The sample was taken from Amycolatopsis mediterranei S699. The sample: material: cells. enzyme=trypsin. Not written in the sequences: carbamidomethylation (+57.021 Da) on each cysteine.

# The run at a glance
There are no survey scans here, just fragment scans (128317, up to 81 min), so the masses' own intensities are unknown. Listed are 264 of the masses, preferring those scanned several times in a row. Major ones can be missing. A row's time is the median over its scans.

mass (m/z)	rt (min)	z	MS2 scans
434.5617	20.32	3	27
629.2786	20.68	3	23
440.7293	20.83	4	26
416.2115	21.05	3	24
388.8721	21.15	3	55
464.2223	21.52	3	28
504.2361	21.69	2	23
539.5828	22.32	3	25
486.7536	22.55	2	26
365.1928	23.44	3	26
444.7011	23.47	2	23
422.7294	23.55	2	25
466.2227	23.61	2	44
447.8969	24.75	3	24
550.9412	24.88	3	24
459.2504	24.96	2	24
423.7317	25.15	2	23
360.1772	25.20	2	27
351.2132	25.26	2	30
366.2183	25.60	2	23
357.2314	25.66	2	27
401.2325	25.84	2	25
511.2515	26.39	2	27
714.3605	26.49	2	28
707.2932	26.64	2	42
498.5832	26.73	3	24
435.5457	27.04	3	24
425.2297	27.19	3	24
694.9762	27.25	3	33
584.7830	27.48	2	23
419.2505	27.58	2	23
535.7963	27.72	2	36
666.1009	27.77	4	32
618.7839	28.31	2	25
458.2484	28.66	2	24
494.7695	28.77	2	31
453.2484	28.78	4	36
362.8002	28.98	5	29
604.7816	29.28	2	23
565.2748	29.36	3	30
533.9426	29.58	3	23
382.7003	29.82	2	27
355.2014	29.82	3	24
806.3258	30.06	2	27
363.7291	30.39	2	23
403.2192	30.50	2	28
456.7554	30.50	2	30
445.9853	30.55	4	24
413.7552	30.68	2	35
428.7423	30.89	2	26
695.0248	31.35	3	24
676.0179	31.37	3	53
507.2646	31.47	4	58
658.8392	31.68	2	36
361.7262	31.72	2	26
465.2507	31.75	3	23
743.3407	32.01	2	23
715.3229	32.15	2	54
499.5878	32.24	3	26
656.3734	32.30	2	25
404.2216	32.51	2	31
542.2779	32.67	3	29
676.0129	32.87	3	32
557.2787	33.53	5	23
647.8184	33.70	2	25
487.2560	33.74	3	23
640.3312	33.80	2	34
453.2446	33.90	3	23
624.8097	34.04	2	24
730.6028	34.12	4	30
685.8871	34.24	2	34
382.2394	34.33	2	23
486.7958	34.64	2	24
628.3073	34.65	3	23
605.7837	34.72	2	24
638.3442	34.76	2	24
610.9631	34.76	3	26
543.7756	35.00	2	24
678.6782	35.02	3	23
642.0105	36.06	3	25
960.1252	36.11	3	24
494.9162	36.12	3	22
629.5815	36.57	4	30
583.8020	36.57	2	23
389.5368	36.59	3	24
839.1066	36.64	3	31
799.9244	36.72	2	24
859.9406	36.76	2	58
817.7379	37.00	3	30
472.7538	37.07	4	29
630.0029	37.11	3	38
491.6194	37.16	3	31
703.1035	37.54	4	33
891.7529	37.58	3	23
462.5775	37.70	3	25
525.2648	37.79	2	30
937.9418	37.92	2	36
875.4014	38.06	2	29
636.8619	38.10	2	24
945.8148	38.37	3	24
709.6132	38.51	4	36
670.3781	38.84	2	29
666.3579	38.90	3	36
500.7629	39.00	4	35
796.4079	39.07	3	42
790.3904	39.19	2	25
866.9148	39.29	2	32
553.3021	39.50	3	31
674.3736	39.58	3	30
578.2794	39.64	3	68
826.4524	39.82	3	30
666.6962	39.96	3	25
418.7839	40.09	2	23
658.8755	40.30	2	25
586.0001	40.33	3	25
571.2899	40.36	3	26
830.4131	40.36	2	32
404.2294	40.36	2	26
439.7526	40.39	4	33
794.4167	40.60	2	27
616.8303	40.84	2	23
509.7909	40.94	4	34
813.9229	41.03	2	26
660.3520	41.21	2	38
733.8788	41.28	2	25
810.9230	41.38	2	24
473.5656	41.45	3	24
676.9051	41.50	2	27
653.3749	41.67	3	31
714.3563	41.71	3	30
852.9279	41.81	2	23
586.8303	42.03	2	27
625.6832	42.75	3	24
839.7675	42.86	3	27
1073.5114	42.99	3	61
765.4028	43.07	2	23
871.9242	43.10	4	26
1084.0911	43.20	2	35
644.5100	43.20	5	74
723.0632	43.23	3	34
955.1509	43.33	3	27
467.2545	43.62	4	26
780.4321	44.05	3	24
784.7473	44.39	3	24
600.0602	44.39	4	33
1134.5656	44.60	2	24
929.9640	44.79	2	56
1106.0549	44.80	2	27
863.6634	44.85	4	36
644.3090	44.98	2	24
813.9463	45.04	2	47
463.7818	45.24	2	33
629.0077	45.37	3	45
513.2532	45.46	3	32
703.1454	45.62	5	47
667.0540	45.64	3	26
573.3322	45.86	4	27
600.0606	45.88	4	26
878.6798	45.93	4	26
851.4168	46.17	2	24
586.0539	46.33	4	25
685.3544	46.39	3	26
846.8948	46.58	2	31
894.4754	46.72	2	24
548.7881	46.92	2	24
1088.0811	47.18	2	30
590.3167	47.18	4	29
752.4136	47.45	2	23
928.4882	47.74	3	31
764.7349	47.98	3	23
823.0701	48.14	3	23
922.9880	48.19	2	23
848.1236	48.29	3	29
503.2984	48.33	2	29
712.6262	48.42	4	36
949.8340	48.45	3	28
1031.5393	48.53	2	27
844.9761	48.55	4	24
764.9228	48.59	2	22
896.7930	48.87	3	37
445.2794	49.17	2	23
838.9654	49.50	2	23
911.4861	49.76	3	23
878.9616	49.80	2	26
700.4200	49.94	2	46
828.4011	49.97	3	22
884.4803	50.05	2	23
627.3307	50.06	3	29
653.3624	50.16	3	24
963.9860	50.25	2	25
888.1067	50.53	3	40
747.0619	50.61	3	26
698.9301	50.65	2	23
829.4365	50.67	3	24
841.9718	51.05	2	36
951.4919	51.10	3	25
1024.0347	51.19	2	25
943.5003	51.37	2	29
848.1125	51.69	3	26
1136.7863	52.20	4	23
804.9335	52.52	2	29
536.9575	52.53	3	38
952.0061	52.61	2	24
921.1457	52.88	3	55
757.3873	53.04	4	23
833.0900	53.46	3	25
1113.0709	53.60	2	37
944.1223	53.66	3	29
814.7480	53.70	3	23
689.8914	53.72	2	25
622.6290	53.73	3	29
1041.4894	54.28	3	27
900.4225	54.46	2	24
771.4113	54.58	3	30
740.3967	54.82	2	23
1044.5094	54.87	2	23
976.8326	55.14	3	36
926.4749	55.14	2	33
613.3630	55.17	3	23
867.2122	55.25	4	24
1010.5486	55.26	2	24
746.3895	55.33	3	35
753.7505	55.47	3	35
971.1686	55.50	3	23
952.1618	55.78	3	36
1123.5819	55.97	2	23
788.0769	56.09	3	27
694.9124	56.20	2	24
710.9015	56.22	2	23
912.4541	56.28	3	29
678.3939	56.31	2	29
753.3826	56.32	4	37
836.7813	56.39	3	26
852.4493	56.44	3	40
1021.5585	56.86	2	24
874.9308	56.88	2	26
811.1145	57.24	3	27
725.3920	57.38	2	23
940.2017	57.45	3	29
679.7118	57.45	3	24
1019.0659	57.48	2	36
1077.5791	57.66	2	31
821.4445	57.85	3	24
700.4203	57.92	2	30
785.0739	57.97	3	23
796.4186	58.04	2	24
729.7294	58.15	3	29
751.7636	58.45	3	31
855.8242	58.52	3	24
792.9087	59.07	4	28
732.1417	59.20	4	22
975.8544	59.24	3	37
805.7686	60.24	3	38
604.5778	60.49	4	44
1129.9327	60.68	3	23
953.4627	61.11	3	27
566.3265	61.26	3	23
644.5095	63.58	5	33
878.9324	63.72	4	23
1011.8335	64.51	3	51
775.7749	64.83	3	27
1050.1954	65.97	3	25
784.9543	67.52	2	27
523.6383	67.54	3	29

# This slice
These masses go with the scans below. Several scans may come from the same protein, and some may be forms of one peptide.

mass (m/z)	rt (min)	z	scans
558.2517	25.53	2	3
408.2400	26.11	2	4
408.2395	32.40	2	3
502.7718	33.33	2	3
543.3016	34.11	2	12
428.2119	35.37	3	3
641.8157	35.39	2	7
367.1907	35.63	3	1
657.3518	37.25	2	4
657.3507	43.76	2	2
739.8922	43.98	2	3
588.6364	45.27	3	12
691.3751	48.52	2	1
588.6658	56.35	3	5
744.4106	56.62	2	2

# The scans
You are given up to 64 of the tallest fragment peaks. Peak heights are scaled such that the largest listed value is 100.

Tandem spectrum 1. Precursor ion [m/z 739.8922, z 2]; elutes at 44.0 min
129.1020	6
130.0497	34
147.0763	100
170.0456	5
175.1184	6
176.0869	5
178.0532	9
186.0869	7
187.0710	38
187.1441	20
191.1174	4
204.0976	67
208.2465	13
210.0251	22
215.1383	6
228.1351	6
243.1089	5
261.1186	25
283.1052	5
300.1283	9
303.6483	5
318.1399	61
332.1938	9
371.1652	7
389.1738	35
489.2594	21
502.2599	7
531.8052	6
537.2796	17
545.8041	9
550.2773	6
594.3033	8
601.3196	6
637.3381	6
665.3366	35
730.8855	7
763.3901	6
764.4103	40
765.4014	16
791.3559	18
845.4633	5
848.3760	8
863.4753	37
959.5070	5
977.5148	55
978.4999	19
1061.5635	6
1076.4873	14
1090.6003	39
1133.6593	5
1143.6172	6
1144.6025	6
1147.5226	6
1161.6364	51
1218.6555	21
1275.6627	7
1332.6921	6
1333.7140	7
Candidates:
1) TLGAGHGAVVNLAGGGQ (99%)
Source protein: NADH-quinone oxidoreductase (RAM_02695, A0A9R0NR27)
Fragment annotation: 130.0497 (y1-NH3); 147.0763 (y1); 186.0869 (y2-H2O); 187.0710 (y2-NH3); 187.1441 (a2); 204.0976 (y2); 215.1383 (b2); 228.1351 (internal NL); 243.1089 (y3-H2O); 261.1186 (y3); 300.1283 (y4-H2O); 318.1399 (y4); 389.1738 (y5); 489.2594 (b11²⁺); 502.2599 (y6); 537.2796 (b6); 545.8041 (b12²⁺); 594.3033 (b7); 601.3196 (b14-NH3²⁺); 637.3381 (a8); 665.3366 (b8); 730.8855 (prec-H2O²⁺); 764.4103 (b9); 845.4633 (b10-H2O); 863.4753 (b10); 959.5070 (b11-H2O); 977.5148 (b11); 1090.6003 (b12); 1143.6172 (b13-H2O); 1144.6025 (b13-NH3); 1161.6364 (b13); 1218.6555 (b14); 1275.6627 (b15); 1332.6921 (b16)

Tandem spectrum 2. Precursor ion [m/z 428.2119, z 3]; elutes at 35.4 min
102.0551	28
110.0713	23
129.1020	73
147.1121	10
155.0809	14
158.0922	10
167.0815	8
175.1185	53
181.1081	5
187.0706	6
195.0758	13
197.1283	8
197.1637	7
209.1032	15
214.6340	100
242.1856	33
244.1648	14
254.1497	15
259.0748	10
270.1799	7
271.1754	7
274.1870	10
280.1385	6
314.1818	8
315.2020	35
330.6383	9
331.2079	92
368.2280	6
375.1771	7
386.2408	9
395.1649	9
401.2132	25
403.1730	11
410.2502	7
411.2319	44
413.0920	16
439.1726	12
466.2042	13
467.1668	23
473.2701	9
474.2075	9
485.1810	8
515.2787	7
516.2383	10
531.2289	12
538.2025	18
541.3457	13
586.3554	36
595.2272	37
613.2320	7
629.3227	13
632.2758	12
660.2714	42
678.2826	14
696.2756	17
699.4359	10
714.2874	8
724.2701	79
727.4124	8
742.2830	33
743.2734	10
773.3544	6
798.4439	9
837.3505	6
Candidates:
1) EM[+15.9949]AHAGELPGVR (99%)
Source protein: Small ribosomal subunit protein uS14 (rpsN, A0A9R0NRA4)
Fragment annotation: 102.0551 (a1); 110.0713 (Imm-H); 155.0809 (internal PG); 158.0922 (y1-NH3); 175.1185 (y1); 181.1081 (internal AH-CO); 187.0706 (internal GE); 209.1032 (internal AH); 214.6340 (y4²⁺); 254.1497 (internal PGV); 259.0748 (b2-H2O); 271.1754 (y5²⁺); 274.1870 (y2); 280.1385 (internal AHA); 314.1818 (y3-NH3); 331.2079 (y3); 395.1649 (internal HAGE); 410.2502 (y4-H2O); 411.2319 (y4-NH3); 467.1668 (b4-H2O); 485.1810 (b4); 538.2025 (b5-H2O); 541.3457 (y5); 595.2272 (b6-H2O); 613.2320 (b6); 678.2826 (b7-CH4SO); 714.2874 (a7); 724.2701 (b7-H2O); 727.4124 (y7); 742.2830 (b7); 798.4439 (y8); 837.3505 (b8-H2O)

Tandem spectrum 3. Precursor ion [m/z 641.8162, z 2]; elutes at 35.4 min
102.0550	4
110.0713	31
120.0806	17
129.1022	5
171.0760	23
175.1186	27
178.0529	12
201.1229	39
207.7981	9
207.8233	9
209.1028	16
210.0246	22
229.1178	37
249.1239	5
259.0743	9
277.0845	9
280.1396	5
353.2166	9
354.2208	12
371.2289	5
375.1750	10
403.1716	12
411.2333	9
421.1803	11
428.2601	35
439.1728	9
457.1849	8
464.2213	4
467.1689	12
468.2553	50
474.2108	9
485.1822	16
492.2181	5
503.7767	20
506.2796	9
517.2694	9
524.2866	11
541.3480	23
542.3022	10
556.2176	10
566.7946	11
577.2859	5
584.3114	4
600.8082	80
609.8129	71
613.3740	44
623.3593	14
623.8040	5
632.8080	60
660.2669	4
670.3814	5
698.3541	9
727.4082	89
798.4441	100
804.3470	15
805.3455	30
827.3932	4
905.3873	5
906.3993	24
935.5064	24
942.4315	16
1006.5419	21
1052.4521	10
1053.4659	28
Same neutral mass as scan 2, in a different charge state and at about the same time. The peaks in common include that scan's b4, y1, y5, y7 and y8.
Candidates:
1) EM[+15.9949]AHAGELPGVR (99%)
Source protein: Small ribosomal subunit protein uS14 (rpsN, A0A9R0NRA4)
Fragment annotation: 102.0550 (a1); 110.0713 (Imm-H); 175.1186 (y1); 209.1028 (internal AH); 259.0743 (b2-H2O); 277.0845 (b2); 280.1396 (internal AHA); 411.2333 (y4-NH3); 421.1803 (b4-CH4SO); 428.2601 (y4); 457.1849 (a4); 467.1689 (b4-H2O); 468.2553 (y9²⁺); 485.1822 (b4); 492.2181 (b5-CH4SO); 503.7767 (y10²⁺); 541.3480 (y5); 556.2176 (b5); 577.2859 (y11²⁺); 609.8129 (prec-CH4SO²⁺); 632.8080 (prec-H2O²⁺); 670.3814 (y6); 727.4082 (y7); 798.4441 (y8); 935.5064 (y9); 1006.5419 (y10)

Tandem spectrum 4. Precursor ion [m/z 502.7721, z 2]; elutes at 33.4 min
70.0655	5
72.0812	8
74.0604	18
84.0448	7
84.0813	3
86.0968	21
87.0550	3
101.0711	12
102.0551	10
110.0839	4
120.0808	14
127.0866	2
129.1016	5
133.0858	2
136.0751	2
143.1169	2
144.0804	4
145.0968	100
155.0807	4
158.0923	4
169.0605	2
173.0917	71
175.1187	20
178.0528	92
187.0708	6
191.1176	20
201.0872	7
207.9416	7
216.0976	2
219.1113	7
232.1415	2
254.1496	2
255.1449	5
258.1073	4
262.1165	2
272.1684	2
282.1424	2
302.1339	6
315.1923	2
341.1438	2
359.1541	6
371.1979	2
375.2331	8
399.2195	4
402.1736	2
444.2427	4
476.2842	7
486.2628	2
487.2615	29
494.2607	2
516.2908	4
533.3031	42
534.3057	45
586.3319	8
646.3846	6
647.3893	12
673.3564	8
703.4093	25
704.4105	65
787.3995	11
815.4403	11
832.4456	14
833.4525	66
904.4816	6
Candidates:
1) TAEGLGTTVR (99%)
Source protein: NADH-quinone oxidoreductase (RAM_02695, A0A9R0NR27)
Fragment annotation: 72.0812 (Imm-V); 74.0604 (a1); 84.0448 (Imm-E-H2O); 86.0968 (Imm-L/I); 102.0551 (Imm-E); 145.0968 (a2); 155.0807 (b2-H2O); 158.0923 (y1-NH3); 169.0605 (internal EG-H2O); 173.0917 (b2); 175.1187 (y1); 187.0708 (internal EG); 201.0872 (internal AE); 258.1073 (internal AEG); 302.1339 (b3); 341.1438 (b4-H2O); 359.1541 (b4); 375.2331 (y3); 476.2842 (y4); 494.2607 (prec-NH3²⁺); 533.3031 (y5); 646.3846 (y6); 703.4093 (y7); 832.4456 (y8)

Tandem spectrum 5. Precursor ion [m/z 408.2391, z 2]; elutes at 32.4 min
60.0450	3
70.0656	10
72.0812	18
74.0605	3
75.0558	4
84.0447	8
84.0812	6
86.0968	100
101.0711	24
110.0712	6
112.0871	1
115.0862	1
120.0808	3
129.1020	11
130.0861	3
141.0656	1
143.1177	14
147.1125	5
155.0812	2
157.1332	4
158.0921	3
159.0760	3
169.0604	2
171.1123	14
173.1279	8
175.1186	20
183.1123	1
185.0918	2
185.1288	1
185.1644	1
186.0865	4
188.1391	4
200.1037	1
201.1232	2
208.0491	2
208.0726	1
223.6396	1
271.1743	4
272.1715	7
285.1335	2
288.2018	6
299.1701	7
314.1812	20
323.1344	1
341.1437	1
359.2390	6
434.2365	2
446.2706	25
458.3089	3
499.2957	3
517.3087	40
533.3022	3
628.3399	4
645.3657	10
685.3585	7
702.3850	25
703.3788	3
Candidates:
1) LGQASALR (99%)
Source protein: NADH-quinone oxidoreductase (RAM_02695, A0A9R0NR27)
Fragment annotation: 60.0450 (Imm-S); 84.0447 (Imm-Q-NH3); 86.0968 (Imm-L/I); 101.0711 (Imm-Q); 112.0871 (Imm-R-NH3); 141.0656 (internal AS-H2O); 143.1177 (a2); 157.1332 (internal AL-CO); 158.0921 (y1-NH3); 159.0760 (internal AS); 171.1123 (b2); 175.1186 (y1); 185.1288 (internal AL); 186.0865 (internal GQ); 200.1037 (internal QA); 223.6396 (y4²⁺); 271.1743 (a3); 288.2018 (y2); 299.1701 (b3); 314.1812 (y6-H2O²⁺); 359.2390 (y3); 446.2706 (y4); 499.2957 (y5-H2O); 517.3087 (y5); 628.3399 (y6-NH3); 645.3657 (y6); 685.3585 (y7-NH3); 702.3850 (y7)

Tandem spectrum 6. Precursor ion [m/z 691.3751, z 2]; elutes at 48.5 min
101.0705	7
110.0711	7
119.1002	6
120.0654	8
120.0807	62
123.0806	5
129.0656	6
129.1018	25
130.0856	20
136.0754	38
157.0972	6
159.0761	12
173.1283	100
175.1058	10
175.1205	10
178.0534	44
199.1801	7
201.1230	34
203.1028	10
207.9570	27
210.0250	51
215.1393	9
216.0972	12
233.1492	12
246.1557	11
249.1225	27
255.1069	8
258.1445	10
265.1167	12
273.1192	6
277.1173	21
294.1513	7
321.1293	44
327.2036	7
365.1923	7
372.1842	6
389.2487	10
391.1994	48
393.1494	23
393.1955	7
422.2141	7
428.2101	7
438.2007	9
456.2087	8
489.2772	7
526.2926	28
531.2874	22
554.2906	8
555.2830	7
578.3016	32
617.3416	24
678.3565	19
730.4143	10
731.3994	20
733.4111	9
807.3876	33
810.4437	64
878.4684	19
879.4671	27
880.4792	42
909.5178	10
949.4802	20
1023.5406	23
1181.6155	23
Candidates: no reliable match

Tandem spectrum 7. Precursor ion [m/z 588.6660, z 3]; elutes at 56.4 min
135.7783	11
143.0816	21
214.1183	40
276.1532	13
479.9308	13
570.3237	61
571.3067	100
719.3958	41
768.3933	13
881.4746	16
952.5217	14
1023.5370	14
Candidates:
1) AAAIPGLFAALHDLVER (90%)
Source protein: NADH-quinone oxidoreductase (RAM_02695, A0A9R0NR27)
Fragment annotation: 143.0816 (b2); 214.1183 (b3); 719.3958 (y13²⁺); 768.3933 (y6); 881.4746 (y7); 952.5217 (y8)

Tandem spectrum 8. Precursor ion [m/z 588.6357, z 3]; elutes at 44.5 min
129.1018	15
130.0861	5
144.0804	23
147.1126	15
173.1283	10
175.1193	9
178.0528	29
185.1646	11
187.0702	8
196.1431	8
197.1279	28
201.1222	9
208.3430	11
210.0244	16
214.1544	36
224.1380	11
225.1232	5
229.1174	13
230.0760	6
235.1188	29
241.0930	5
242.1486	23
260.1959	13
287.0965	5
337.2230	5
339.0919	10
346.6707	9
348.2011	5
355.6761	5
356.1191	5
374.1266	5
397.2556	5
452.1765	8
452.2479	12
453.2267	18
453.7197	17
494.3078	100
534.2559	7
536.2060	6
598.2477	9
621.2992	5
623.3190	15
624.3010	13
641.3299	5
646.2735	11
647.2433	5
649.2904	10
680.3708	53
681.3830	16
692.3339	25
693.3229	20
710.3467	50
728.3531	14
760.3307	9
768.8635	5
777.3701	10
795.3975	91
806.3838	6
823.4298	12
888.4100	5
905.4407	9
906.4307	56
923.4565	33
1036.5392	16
Candidates:
1) QLIDNGSLQDGEPHLK (99%)
Source protein: NADH-quinone oxidoreductase (RAM_02695, A0A9R0NR27)
Fragment annotation: 129.1018 (y1-H2O); 130.0861 (y1-NH3); 147.1126 (y1); 173.1283 (internal SL-CO); 187.0702 (internal GE); 201.1222 (internal SL); 214.1544 (a2); 224.1380 (b2-H2O); 225.1232 (b2-NH3); 229.1174 (internal ID); 230.0760 (internal DN); 235.1188 (internal PH); 242.1486 (b2); 260.1959 (y2); 287.0965 (internal DNG); 337.2230 (b3-H2O); 348.2011 (internal PHL); 374.1266 (internal DNGS); 397.2556 (y3); 452.2479 (b4-H2O); 453.7197 (y8-NH3²⁺); 494.3078 (y4); 623.3190 (b6-H2O); 624.3010 (b6-NH3); 641.3299 (b6); 680.3708 (y6); 710.3467 (b7-H2O); 728.3531 (b7); 795.3975 (y7); 823.4298 (b8-H2O); 905.4407 (y8-H2O); 906.4307 (y8-NH3); 923.4565 (y8); 1036.5392 (y9)

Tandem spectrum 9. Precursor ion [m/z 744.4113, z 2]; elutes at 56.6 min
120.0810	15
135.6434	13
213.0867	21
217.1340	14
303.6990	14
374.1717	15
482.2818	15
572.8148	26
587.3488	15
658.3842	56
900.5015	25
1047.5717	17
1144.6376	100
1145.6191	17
Candidates:
1) ETLPFELAAEVLR (90%)
Source protein: Selenide, water dikinase (selD, A0A9R0UAF8)
Fragment annotation: 120.0810 (Imm-F); 213.0867 (b2-H2O); 572.8148 (y10²⁺); 587.3488 (y5); 658.3842 (y6); 900.5015 (y8); 1047.5717 (y9); 1144.6376 (y10)

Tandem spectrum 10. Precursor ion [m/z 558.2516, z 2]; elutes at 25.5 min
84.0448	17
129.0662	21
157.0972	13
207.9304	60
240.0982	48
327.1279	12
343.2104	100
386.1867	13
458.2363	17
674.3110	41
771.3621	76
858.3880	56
Candidates:
1) EQSPSEDPAR (99%)
Source protein: Uncharacterized protein (RAM_11200, A0A9R0NU68)
Fragment annotation: 84.0448 (Imm-E-H2O); 240.0982 (b2-H2O); 327.1279 (b3-H2O); 343.2104 (y3); 386.1867 (y7²⁺); 458.2363 (y4); 674.3110 (y6); 771.3621 (y7); 858.3880 (y8)

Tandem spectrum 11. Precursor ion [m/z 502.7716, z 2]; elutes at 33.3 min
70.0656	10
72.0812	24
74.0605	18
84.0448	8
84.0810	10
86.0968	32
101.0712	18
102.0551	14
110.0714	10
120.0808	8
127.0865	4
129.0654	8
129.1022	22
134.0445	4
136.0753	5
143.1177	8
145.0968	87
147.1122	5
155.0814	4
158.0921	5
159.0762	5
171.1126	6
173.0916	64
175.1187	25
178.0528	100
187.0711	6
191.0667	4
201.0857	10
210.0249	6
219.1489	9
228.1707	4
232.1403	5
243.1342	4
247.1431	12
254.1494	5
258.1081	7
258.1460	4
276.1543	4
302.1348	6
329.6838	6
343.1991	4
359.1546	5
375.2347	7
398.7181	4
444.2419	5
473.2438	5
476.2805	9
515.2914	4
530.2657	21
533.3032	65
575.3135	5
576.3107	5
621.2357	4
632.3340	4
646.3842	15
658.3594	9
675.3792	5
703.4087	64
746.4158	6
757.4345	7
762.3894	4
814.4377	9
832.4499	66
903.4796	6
The same precursor as scan 4 and at about the same time. Recurring here: that scan's b4, y1, y3, y4, y5, y6, y7 and y8.
Candidates:
1) TAEGLGTTVR (99%)
Source protein: NADH-quinone oxidoreductase (RAM_02695, A0A9R0NR27)
Fragment annotation: 72.0812 (Imm-V); 74.0605 (a1); 84.0448 (Imm-E-H2O); 86.0968 (Imm-L/I); 102.0551 (Imm-E); 143.1177 (internal GL-CO); 145.0968 (a2); 155.0814 (b2-H2O); 158.0921 (y1-NH3); 159.0762 (internal GT); 171.1126 (internal GL); 173.0916 (b2); 175.1187 (y1); 187.0711 (internal EG); 201.0857 (internal AE); 258.1081 (internal AEG); 258.1460 (y5-H2O²⁺); 302.1348 (b3); 343.1991 (y7-H2O²⁺); 359.1546 (b4); 375.2347 (y3); 476.2805 (y4); 515.2914 (y5-H2O); 533.3032 (y5); 646.3842 (y6); 703.4087 (y7); 814.4377 (y8-H2O); 832.4499 (y8); 903.4796 (y9)

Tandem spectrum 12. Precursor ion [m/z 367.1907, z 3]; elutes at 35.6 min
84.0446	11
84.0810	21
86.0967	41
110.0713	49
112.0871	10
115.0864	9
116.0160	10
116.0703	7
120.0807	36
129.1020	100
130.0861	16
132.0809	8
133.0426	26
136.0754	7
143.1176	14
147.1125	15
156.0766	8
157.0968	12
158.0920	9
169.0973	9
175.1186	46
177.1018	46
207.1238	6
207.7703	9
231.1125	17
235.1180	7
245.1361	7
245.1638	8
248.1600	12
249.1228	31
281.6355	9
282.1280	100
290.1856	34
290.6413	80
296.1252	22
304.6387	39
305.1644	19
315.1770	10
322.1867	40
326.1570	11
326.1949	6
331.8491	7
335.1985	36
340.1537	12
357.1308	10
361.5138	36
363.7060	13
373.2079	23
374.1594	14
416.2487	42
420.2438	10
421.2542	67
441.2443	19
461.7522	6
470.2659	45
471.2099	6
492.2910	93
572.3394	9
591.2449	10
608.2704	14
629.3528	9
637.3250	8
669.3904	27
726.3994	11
Candidates:
1) CGRPHAVFR (99%)
Source protein: Small ribosomal subunit protein uS14 (rpsN, A0A9R0NRA4)
Fragment annotation: 110.0713 (Imm-H); 112.0871 (Imm-R-NH3); 120.0807 (Imm-F); 133.0426 (a1); 158.0920 (y1-NH3); 175.1186 (y1); 207.1238 (internal PH-CO); 235.1180 (internal PH); 296.1252 (b5-NH3²⁺); 304.6387 (b5²⁺); 315.1770 (y5²⁺); 322.1867 (y2); 340.1537 (b6²⁺); 357.1308 (b3-NH3); 361.5138 (prec-NH3³⁺); 363.7060 (y6²⁺); 374.1594 (b3); 421.2542 (y3); 461.7522 (y8-NH3²⁺); 470.2659 (y8²⁺); 471.2099 (b4); 492.2910 (y4); 591.2449 (b5-NH3); 608.2704 (b5); 629.3528 (y5); 726.3994 (y6)

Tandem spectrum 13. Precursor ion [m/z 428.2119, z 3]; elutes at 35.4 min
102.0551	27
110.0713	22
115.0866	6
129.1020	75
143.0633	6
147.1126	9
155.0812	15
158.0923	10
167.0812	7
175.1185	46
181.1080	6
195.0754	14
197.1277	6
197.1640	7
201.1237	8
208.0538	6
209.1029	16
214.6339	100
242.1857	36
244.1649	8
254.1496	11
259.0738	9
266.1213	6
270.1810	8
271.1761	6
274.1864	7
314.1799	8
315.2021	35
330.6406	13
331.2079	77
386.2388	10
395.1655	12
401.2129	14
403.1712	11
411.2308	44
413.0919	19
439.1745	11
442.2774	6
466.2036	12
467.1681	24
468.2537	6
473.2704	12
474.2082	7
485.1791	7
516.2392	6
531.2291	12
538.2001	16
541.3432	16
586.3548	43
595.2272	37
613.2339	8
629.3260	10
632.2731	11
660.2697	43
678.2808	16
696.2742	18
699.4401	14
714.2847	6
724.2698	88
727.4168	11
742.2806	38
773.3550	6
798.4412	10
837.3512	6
The same precursor as scan 2 and at about the same time. The peaks in common include that scan's b7, y1, y2, y3, y4²⁺, y5, y5²⁺ and y8.
Candidates:
1) EM[+15.9949]AHAGELPGVR (99%)
Source protein: Small ribosomal subunit protein uS14 (rpsN, A0A9R0NRA4)
Fragment annotation: 102.0551 (a1); 110.0713 (Imm-H); 155.0812 (internal PG); 158.0923 (y1-NH3); 175.1185 (y1); 181.1080 (internal AH-CO); 209.1029 (internal AH); 214.6339 (y4²⁺); 254.1496 (internal PGV); 259.0738 (b2-H2O); 266.1213 (internal HAG); 271.1761 (y5²⁺); 274.1864 (y2); 314.1799 (y3-NH3); 331.2079 (y3); 395.1655 (internal HAGE); 411.2308 (y4-NH3); 467.1681 (b4-H2O); 468.2537 (y9²⁺); 485.1791 (b4); 541.3432 (y5); 595.2272 (b6-H2O); 613.2339 (b6); 678.2808 (b7-CH4SO); 714.2847 (a7); 724.2698 (b7-H2O); 742.2806 (b7); 798.4412 (y8); 837.3512 (b8-H2O)

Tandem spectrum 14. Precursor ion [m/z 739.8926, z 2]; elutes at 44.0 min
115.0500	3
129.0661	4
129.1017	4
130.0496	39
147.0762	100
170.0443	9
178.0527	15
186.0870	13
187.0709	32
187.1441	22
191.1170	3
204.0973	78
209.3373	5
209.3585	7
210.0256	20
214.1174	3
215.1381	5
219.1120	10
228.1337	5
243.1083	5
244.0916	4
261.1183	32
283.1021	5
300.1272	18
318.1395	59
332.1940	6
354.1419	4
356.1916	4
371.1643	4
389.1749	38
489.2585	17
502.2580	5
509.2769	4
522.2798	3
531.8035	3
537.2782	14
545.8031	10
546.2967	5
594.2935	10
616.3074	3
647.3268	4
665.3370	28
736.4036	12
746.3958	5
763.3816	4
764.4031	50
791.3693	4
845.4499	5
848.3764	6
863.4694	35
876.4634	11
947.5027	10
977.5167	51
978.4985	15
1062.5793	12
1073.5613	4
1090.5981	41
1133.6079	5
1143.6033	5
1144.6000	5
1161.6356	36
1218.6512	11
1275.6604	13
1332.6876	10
The same precursor as scan 1 and at about the same time. Shared peaks include that scan's b15, b16, y1, y2, y3, y4, y5 and y6.
Candidates:
1) TLGAGHGAVVNLAGGGQ (99%)
Source protein: NADH-quinone oxidoreductase (RAM_02695, A0A9R0NR27)
Fragment annotation: 115.0500 (internal GG); 129.0661 (y1-H2O); 130.0496 (y1-NH3); 147.0762 (y1); 186.0870 (y2-H2O); 187.0709 (y2-NH3); 187.1441 (a2); 204.0973 (y2); 214.1174 (internal VN); 215.1381 (b2); 228.1337 (internal NL); 243.1083 (y3-H2O); 244.0916 (y3-NH3); 261.1183 (y3); 300.1272 (y4-H2O); 318.1395 (y4); 356.1916 (internal NLAG); 389.1749 (y5); 489.2585 (b11²⁺); 502.2580 (y6); 537.2782 (b6); 545.8031 (b12²⁺); 594.2935 (b7); 616.3074 (y7); 647.3268 (b8-H2O); 665.3370 (b8); 736.4036 (a9); 746.3958 (b9-H2O); 764.4031 (b9); 845.4499 (b10-H2O); 863.4694 (b10); 977.5167 (b11); 1073.5613 (b12-NH3); 1090.5981 (b12); 1144.6000 (b13-NH3); 1161.6356 (b13); 1218.6512 (b14); 1275.6604 (b15); 1332.6876 (b16)

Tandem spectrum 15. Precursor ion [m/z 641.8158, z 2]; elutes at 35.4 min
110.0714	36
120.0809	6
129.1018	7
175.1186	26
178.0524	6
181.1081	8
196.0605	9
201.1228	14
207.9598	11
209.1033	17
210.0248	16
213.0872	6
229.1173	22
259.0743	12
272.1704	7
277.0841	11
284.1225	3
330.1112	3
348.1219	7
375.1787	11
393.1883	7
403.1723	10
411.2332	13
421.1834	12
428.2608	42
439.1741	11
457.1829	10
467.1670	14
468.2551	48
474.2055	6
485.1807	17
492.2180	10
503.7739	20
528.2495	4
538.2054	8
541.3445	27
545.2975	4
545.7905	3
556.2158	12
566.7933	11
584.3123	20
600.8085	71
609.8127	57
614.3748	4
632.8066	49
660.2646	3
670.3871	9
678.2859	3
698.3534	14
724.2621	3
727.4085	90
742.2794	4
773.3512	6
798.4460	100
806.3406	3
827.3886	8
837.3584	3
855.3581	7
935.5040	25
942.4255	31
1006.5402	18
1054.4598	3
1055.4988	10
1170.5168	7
The same precursor as scan 3 and at about the same time. Shared peaks include that scan's y5, y6, y7, y8, y9, y9²⁺, y10 and y10²⁺.
Candidates:
1) EM[+15.9949]AHAGELPGVR (99%)
Source protein: Small ribosomal subunit protein uS14 (rpsN, A0A9R0NRA4)
Fragment annotation: 110.0714 (Imm-H); 175.1186 (y1); 181.1081 (internal AH-CO); 209.1033 (internal AH); 213.0872 (b2-CH4SO); 259.0743 (b2-H2O); 277.0841 (b2); 284.1225 (b3-CH4SO); 330.1112 (b3-H2O); 348.1219 (b3); 411.2332 (y4-NH3); 421.1834 (b4-CH4SO); 428.2608 (y4); 457.1829 (a4); 467.1670 (b4-H2O); 468.2551 (y9²⁺); 485.1807 (b4); 492.2180 (b5-CH4SO); 503.7739 (y10²⁺); 538.2054 (b5-H2O); 541.3445 (y5); 556.2158 (b5); 609.8127 (prec-CH4SO²⁺); 632.8066 (prec-H2O²⁺); 670.3871 (y6); 678.2859 (b7-CH4SO); 727.4085 (y7); 742.2794 (b7); 798.4460 (y8); 837.3584 (b8-H2O); 855.3581 (b8); 935.5040 (y9); 1006.5402 (y10)

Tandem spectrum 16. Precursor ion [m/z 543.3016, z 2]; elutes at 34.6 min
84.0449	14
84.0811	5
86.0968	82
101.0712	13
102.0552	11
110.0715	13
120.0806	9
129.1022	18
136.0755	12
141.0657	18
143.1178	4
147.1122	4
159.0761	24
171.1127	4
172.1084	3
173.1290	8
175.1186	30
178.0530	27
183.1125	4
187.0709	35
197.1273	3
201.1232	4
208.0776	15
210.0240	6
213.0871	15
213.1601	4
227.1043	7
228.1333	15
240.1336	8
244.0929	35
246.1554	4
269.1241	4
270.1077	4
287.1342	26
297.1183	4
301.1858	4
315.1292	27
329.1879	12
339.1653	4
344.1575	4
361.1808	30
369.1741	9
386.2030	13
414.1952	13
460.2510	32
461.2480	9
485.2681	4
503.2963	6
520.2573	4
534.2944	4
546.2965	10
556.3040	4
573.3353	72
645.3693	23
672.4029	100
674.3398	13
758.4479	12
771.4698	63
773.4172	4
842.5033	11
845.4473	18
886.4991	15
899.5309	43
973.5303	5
Candidates:
1) GEGAVVLVGER (99%)
Source protein: NADH-quinone oxidoreductase (RAM_02695, A0A9R0NR27)
Fragment annotation: 84.0449 (Imm-E-H2O); 86.0968 (Imm-L/I); 102.0552 (Imm-E); 143.1178 (internal AV-CO); 159.0761 (a2); 171.1127 (internal AV); 175.1186 (y1); 187.0709 (b2); 213.1601 (internal VL); 228.1333 (internal GAV); 244.0929 (b3); 287.1342 (y2-NH3); 297.1183 (b4-H2O); 315.1292 (b4); 344.1575 (y3-NH3); 361.1808 (y3); 386.2030 (a5); 414.1952 (b5); 460.2510 (y4); 534.2944 (prec-H2O²⁺); 556.3040 (y5-NH3); 573.3353 (y5); 672.4029 (y6); 771.4698 (y7); 842.5033 (y8); 899.5309 (y9)

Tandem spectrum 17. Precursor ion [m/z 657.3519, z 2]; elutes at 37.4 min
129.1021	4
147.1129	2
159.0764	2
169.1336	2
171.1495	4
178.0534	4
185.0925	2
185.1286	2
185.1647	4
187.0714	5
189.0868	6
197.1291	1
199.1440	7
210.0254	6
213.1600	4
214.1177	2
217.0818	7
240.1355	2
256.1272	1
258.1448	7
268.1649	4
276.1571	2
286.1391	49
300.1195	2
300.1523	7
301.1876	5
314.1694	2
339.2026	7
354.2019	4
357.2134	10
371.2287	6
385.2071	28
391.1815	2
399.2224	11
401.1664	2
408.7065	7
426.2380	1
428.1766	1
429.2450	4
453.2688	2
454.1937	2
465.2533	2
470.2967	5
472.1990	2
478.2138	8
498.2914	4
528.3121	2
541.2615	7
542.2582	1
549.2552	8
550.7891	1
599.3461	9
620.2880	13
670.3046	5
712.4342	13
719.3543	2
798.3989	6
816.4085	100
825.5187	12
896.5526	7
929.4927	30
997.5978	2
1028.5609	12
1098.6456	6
Candidates:
1) ADVVLPVAASDEK (99%)
Source protein: NADH-quinone oxidoreductase (RAM_02695, A0A9R0NR27)
Fragment annotation: 129.1021 (y1-H2O); 147.1129 (y1); 159.0764 (a2); 169.1336 (internal PV-CO); 171.1495 (internal VV-CO); 185.1647 (internal VL-CO); 187.0714 (b2); 197.1291 (internal PV); 199.1440 (internal VV); 213.1600 (internal VL); 258.1448 (a3); 268.1649 (internal PVA); 276.1571 (y2); 286.1391 (b3); 314.1694 (internal DVV); 339.2026 (internal PVAA); 357.2134 (a4); 385.2071 (b4); 391.1815 (y3); 408.7065 (y8²⁺); 465.2533 (y9²⁺); 470.2967 (a5); 478.2138 (y4); 498.2914 (b5); 541.2615 (internal PVAASD); 549.2552 (y5); 620.2880 (y6); 719.3543 (y7); 798.3989 (y8-H2O); 816.4085 (y8); 929.4927 (y9); 1028.5609 (y10)
Probable co-eluting peptide: SETTALIAVQGPK (2+, m/z 657.87): 217.0818 (b2); 301.1876 (y3); 429.2450 (y4); 528.3121 (y5); 599.3461 (y6); 712.4342 (y7); 825.5187 (y8); 896.5526 (y9); 997.5978 (y10); 1098.6456 (y11)

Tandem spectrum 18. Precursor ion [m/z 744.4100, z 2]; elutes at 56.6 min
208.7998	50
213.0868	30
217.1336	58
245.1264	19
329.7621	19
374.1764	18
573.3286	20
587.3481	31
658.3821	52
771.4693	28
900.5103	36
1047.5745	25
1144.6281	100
The same precursor as scan 9 and at about the same time. The peaks in common include that scan's y5, y6, y8, y9 and y10.
Candidates:
1) ETLPFELAAEVLR (99%)
Source protein: Selenide, water dikinase (selD, A0A9R0UAF8)
Fragment annotation: 213.0868 (b2-H2O); 217.1336 (internal PF-CO); 245.1264 (internal PF); 587.3481 (y5); 658.3821 (y6); 771.4693 (y7); 900.5103 (y8); 1047.5745 (y9); 1144.6281 (y10)

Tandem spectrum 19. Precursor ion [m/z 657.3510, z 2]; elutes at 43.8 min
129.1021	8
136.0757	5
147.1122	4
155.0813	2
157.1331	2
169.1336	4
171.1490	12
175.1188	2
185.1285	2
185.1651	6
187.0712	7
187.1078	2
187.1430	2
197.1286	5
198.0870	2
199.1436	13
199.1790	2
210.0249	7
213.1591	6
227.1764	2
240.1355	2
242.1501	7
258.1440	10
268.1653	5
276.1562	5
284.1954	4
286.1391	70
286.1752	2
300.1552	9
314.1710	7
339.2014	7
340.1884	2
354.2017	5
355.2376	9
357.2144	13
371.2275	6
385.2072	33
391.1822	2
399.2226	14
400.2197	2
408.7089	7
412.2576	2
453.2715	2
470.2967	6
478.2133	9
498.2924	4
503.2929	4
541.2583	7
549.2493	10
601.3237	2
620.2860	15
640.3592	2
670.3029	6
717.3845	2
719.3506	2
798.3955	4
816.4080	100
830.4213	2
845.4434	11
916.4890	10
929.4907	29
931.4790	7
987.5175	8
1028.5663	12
The same precursor as scan 17, but 6 min later. Recurring here: that scan's y4, y5, y6, y7, y8, y8²⁺, y9 and y10.
Candidates:
1) ADVVLPVAASDEK (99%)
Source protein: NADH-quinone oxidoreductase (RAM_02695, A0A9R0NR27)
Fragment annotation: 129.1021 (y1-H2O); 147.1122 (y1); 169.1336 (internal PV-CO); 171.1490 (internal VV-CO); 185.1651 (internal VL-CO); 187.0712 (b2); 197.1286 (internal PV); 199.1436 (internal VV); 213.1591 (internal VL); 242.1501 (internal VAA); 258.1440 (a3); 268.1653 (internal PVA); 276.1562 (y2); 286.1391 (b3); 314.1710 (internal DVV); 339.2014 (internal PVAA); 357.2144 (a4); 385.2072 (b4); 391.1822 (y3); 408.7089 (y8²⁺); 470.2967 (a5); 478.2133 (y4); 498.2924 (b5); 541.2583 (internal PVAASD); 549.2493 (y5); 620.2860 (y6); 719.3506 (y7); 798.3955 (y8-H2O); 816.4080 (y8); 929.4907 (y9); 1028.5663 (y10)

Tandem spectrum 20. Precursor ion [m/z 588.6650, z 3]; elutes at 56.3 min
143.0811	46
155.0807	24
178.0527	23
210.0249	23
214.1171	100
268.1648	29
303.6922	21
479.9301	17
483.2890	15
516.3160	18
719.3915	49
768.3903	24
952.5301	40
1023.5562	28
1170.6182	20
The same precursor as scan 7 and at about the same time. Recurring here: that scan's b2, b3, y6, y8 and y13²⁺.
Candidates:
1) AAAIPGLFAALHDLVER (99%)
Source protein: NADH-quinone oxidoreductase (RAM_02695, A0A9R0NR27)
Fragment annotation: 143.0811 (b2); 155.0807 (internal PG); 214.1171 (b3); 268.1648 (internal IPG); 516.3160 (y4); 719.3915 (y13²⁺); 768.3903 (y6); 952.5301 (y8); 1023.5562 (y9); 1170.6182 (y10)

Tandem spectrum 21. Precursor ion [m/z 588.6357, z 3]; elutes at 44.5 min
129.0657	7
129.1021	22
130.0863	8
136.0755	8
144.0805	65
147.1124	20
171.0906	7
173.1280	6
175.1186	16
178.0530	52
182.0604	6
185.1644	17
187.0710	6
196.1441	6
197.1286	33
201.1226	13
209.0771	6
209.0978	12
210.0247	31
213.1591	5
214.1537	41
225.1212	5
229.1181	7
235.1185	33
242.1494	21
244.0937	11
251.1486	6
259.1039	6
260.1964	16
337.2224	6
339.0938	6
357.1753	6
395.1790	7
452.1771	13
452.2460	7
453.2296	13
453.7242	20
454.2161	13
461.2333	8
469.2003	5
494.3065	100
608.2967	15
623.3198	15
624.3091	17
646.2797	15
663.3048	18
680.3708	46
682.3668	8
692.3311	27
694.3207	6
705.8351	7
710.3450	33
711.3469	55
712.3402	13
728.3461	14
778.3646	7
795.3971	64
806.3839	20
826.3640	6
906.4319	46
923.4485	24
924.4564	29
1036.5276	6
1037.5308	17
Same precursor as scan 8 and at about the same time. The peaks in common include scan 8's b2, y1, y2, y4, y6, y7 and y8.
Candidates:
1) QLIDNGSLQDGEPHLK (99%)
Source protein: NADH-quinone oxidoreductase (RAM_02695, A0A9R0NR27)
Fragment annotation: 129.1021 (y1-H2O); 130.0863 (y1-NH3); 147.1124 (y1); 173.1280 (internal SL-CO); 187.0710 (internal GE); 201.1226 (internal SL); 214.1537 (a2); 225.1212 (b2-NH3); 229.1181 (internal ID); 235.1185 (internal PH); 242.1494 (b2); 244.0937 (internal QD); 251.1486 (internal HL); 259.1039 (internal NGS); 260.1964 (y2); 337.2224 (b3-H2O); 357.1753 (internal LQD); 452.2460 (b4-H2O); 453.2296 (b4-NH3); 494.3065 (y4); 680.3708 (y6); 710.3450 (b7-H2O); 778.3646 (y7-NH3); 795.3971 (y7); 906.4319 (y8-NH3); 923.4485 (y8)

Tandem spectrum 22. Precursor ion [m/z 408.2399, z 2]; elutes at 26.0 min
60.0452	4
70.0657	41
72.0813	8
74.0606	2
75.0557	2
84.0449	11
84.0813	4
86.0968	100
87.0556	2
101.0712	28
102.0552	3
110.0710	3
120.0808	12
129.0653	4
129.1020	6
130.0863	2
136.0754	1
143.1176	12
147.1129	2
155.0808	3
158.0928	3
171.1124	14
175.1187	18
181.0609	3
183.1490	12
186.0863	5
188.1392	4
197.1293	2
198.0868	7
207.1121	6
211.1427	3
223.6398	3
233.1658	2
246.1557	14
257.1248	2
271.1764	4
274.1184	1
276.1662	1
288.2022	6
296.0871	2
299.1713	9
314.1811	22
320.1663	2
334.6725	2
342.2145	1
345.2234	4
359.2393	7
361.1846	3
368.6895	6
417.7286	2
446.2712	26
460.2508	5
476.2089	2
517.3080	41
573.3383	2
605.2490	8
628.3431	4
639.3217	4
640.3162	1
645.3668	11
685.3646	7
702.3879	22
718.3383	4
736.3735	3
Same precursor as scan 5, but 6 min earlier. The peaks in common include that scan's y1, y2, y3, y4, y4²⁺, y5, y6 and y7.
Candidates:
1) LGQASALR (99%)
Source protein: NADH-quinone oxidoreductase (RAM_02695, A0A9R0NR27)
Fragment annotation: 60.0452 (Imm-S); 84.0449 (Imm-Q-NH3); 86.0968 (Imm-L/I); 101.0712 (Imm-Q); 143.1176 (a2); 158.0928 (y1-NH3); 171.1124 (b2); 175.1187 (y1); 186.0863 (internal GQ); 223.6398 (y4²⁺); 257.1248 (internal GQA); 271.1764 (a3); 288.2022 (y2); 299.1713 (b3); 314.1811 (y6-H2O²⁺); 342.2145 (y3-NH3); 359.2393 (y3); 446.2712 (y4); 517.3080 (y5); 628.3431 (y6-NH3); 645.3668 (y6); 685.3646 (y7-NH3); 702.3879 (y7)

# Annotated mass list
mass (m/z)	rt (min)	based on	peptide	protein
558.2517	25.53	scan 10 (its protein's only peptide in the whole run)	EQSPSEDPAR	Uncharacterized protein (A0A9R0NU68) (rests on one peptide)
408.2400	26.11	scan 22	LGQASALR	NADH-quinone oxidoreductase (A0A9R0NR27)
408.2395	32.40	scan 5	LGQASALR	NADH-quinone oxidoreductase (A0A9R0NR27)
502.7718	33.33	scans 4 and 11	TAEGLGTTVR	NADH-quinone oxidoreductase (A0A9R0NR27)
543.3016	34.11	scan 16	GEGAVVLVGER	NADH-quinone oxidoreductase (A0A9R0NR27)
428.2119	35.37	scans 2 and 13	EM[+15.9949]AHAGELPGVR	rpsN
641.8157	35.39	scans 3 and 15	EM[+15.9949]AHAGELPGVR	rpsN
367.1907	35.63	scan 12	CGRPHAVFR	rpsN
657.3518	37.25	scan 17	ADVVLPVAASDEK	NADH-quinone oxidoreductase (A0A9R0NR27)
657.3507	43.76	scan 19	ADVVLPVAASDEK	NADH-quinone oxidoreductase (A0A9R0NR27)
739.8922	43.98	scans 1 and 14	TLGAGHGAVVNLAGGGQ	NADH-quinone oxidoreductase (A0A9R0NR27)
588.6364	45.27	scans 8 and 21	QLIDNGSLQDGEPHLK	NADH-quinone oxidoreductase (A0A9R0NR27)
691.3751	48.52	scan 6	unlabelled	-
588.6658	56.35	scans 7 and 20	AAAIPGLFAALHDLVER	NADH-quinone oxidoreductase (A0A9R0NR27)
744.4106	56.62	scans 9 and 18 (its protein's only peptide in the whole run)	ETLPFELAAEVLR	selD (rests on one peptide)

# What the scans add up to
- Scans 1, 4, 5, 7, 8, 11, 14, 16, 17, 19, 20, 21 and 22: 7 peptides of NADH-quinone oxidoreductase (RAM_02695, A0A9R0NR27). These scans cover residues 492-519, 632-644, 700-707, 733-748, 762-771 and 807-823 of its 823 residues.
- Scans 2, 3, 12, 13 and 15: 2 peptides of Small ribosomal subunit protein uS14 (rpsN, A0A9R0NRA4). These scans cover residues 27-35 and 46-57 of its 61 residues.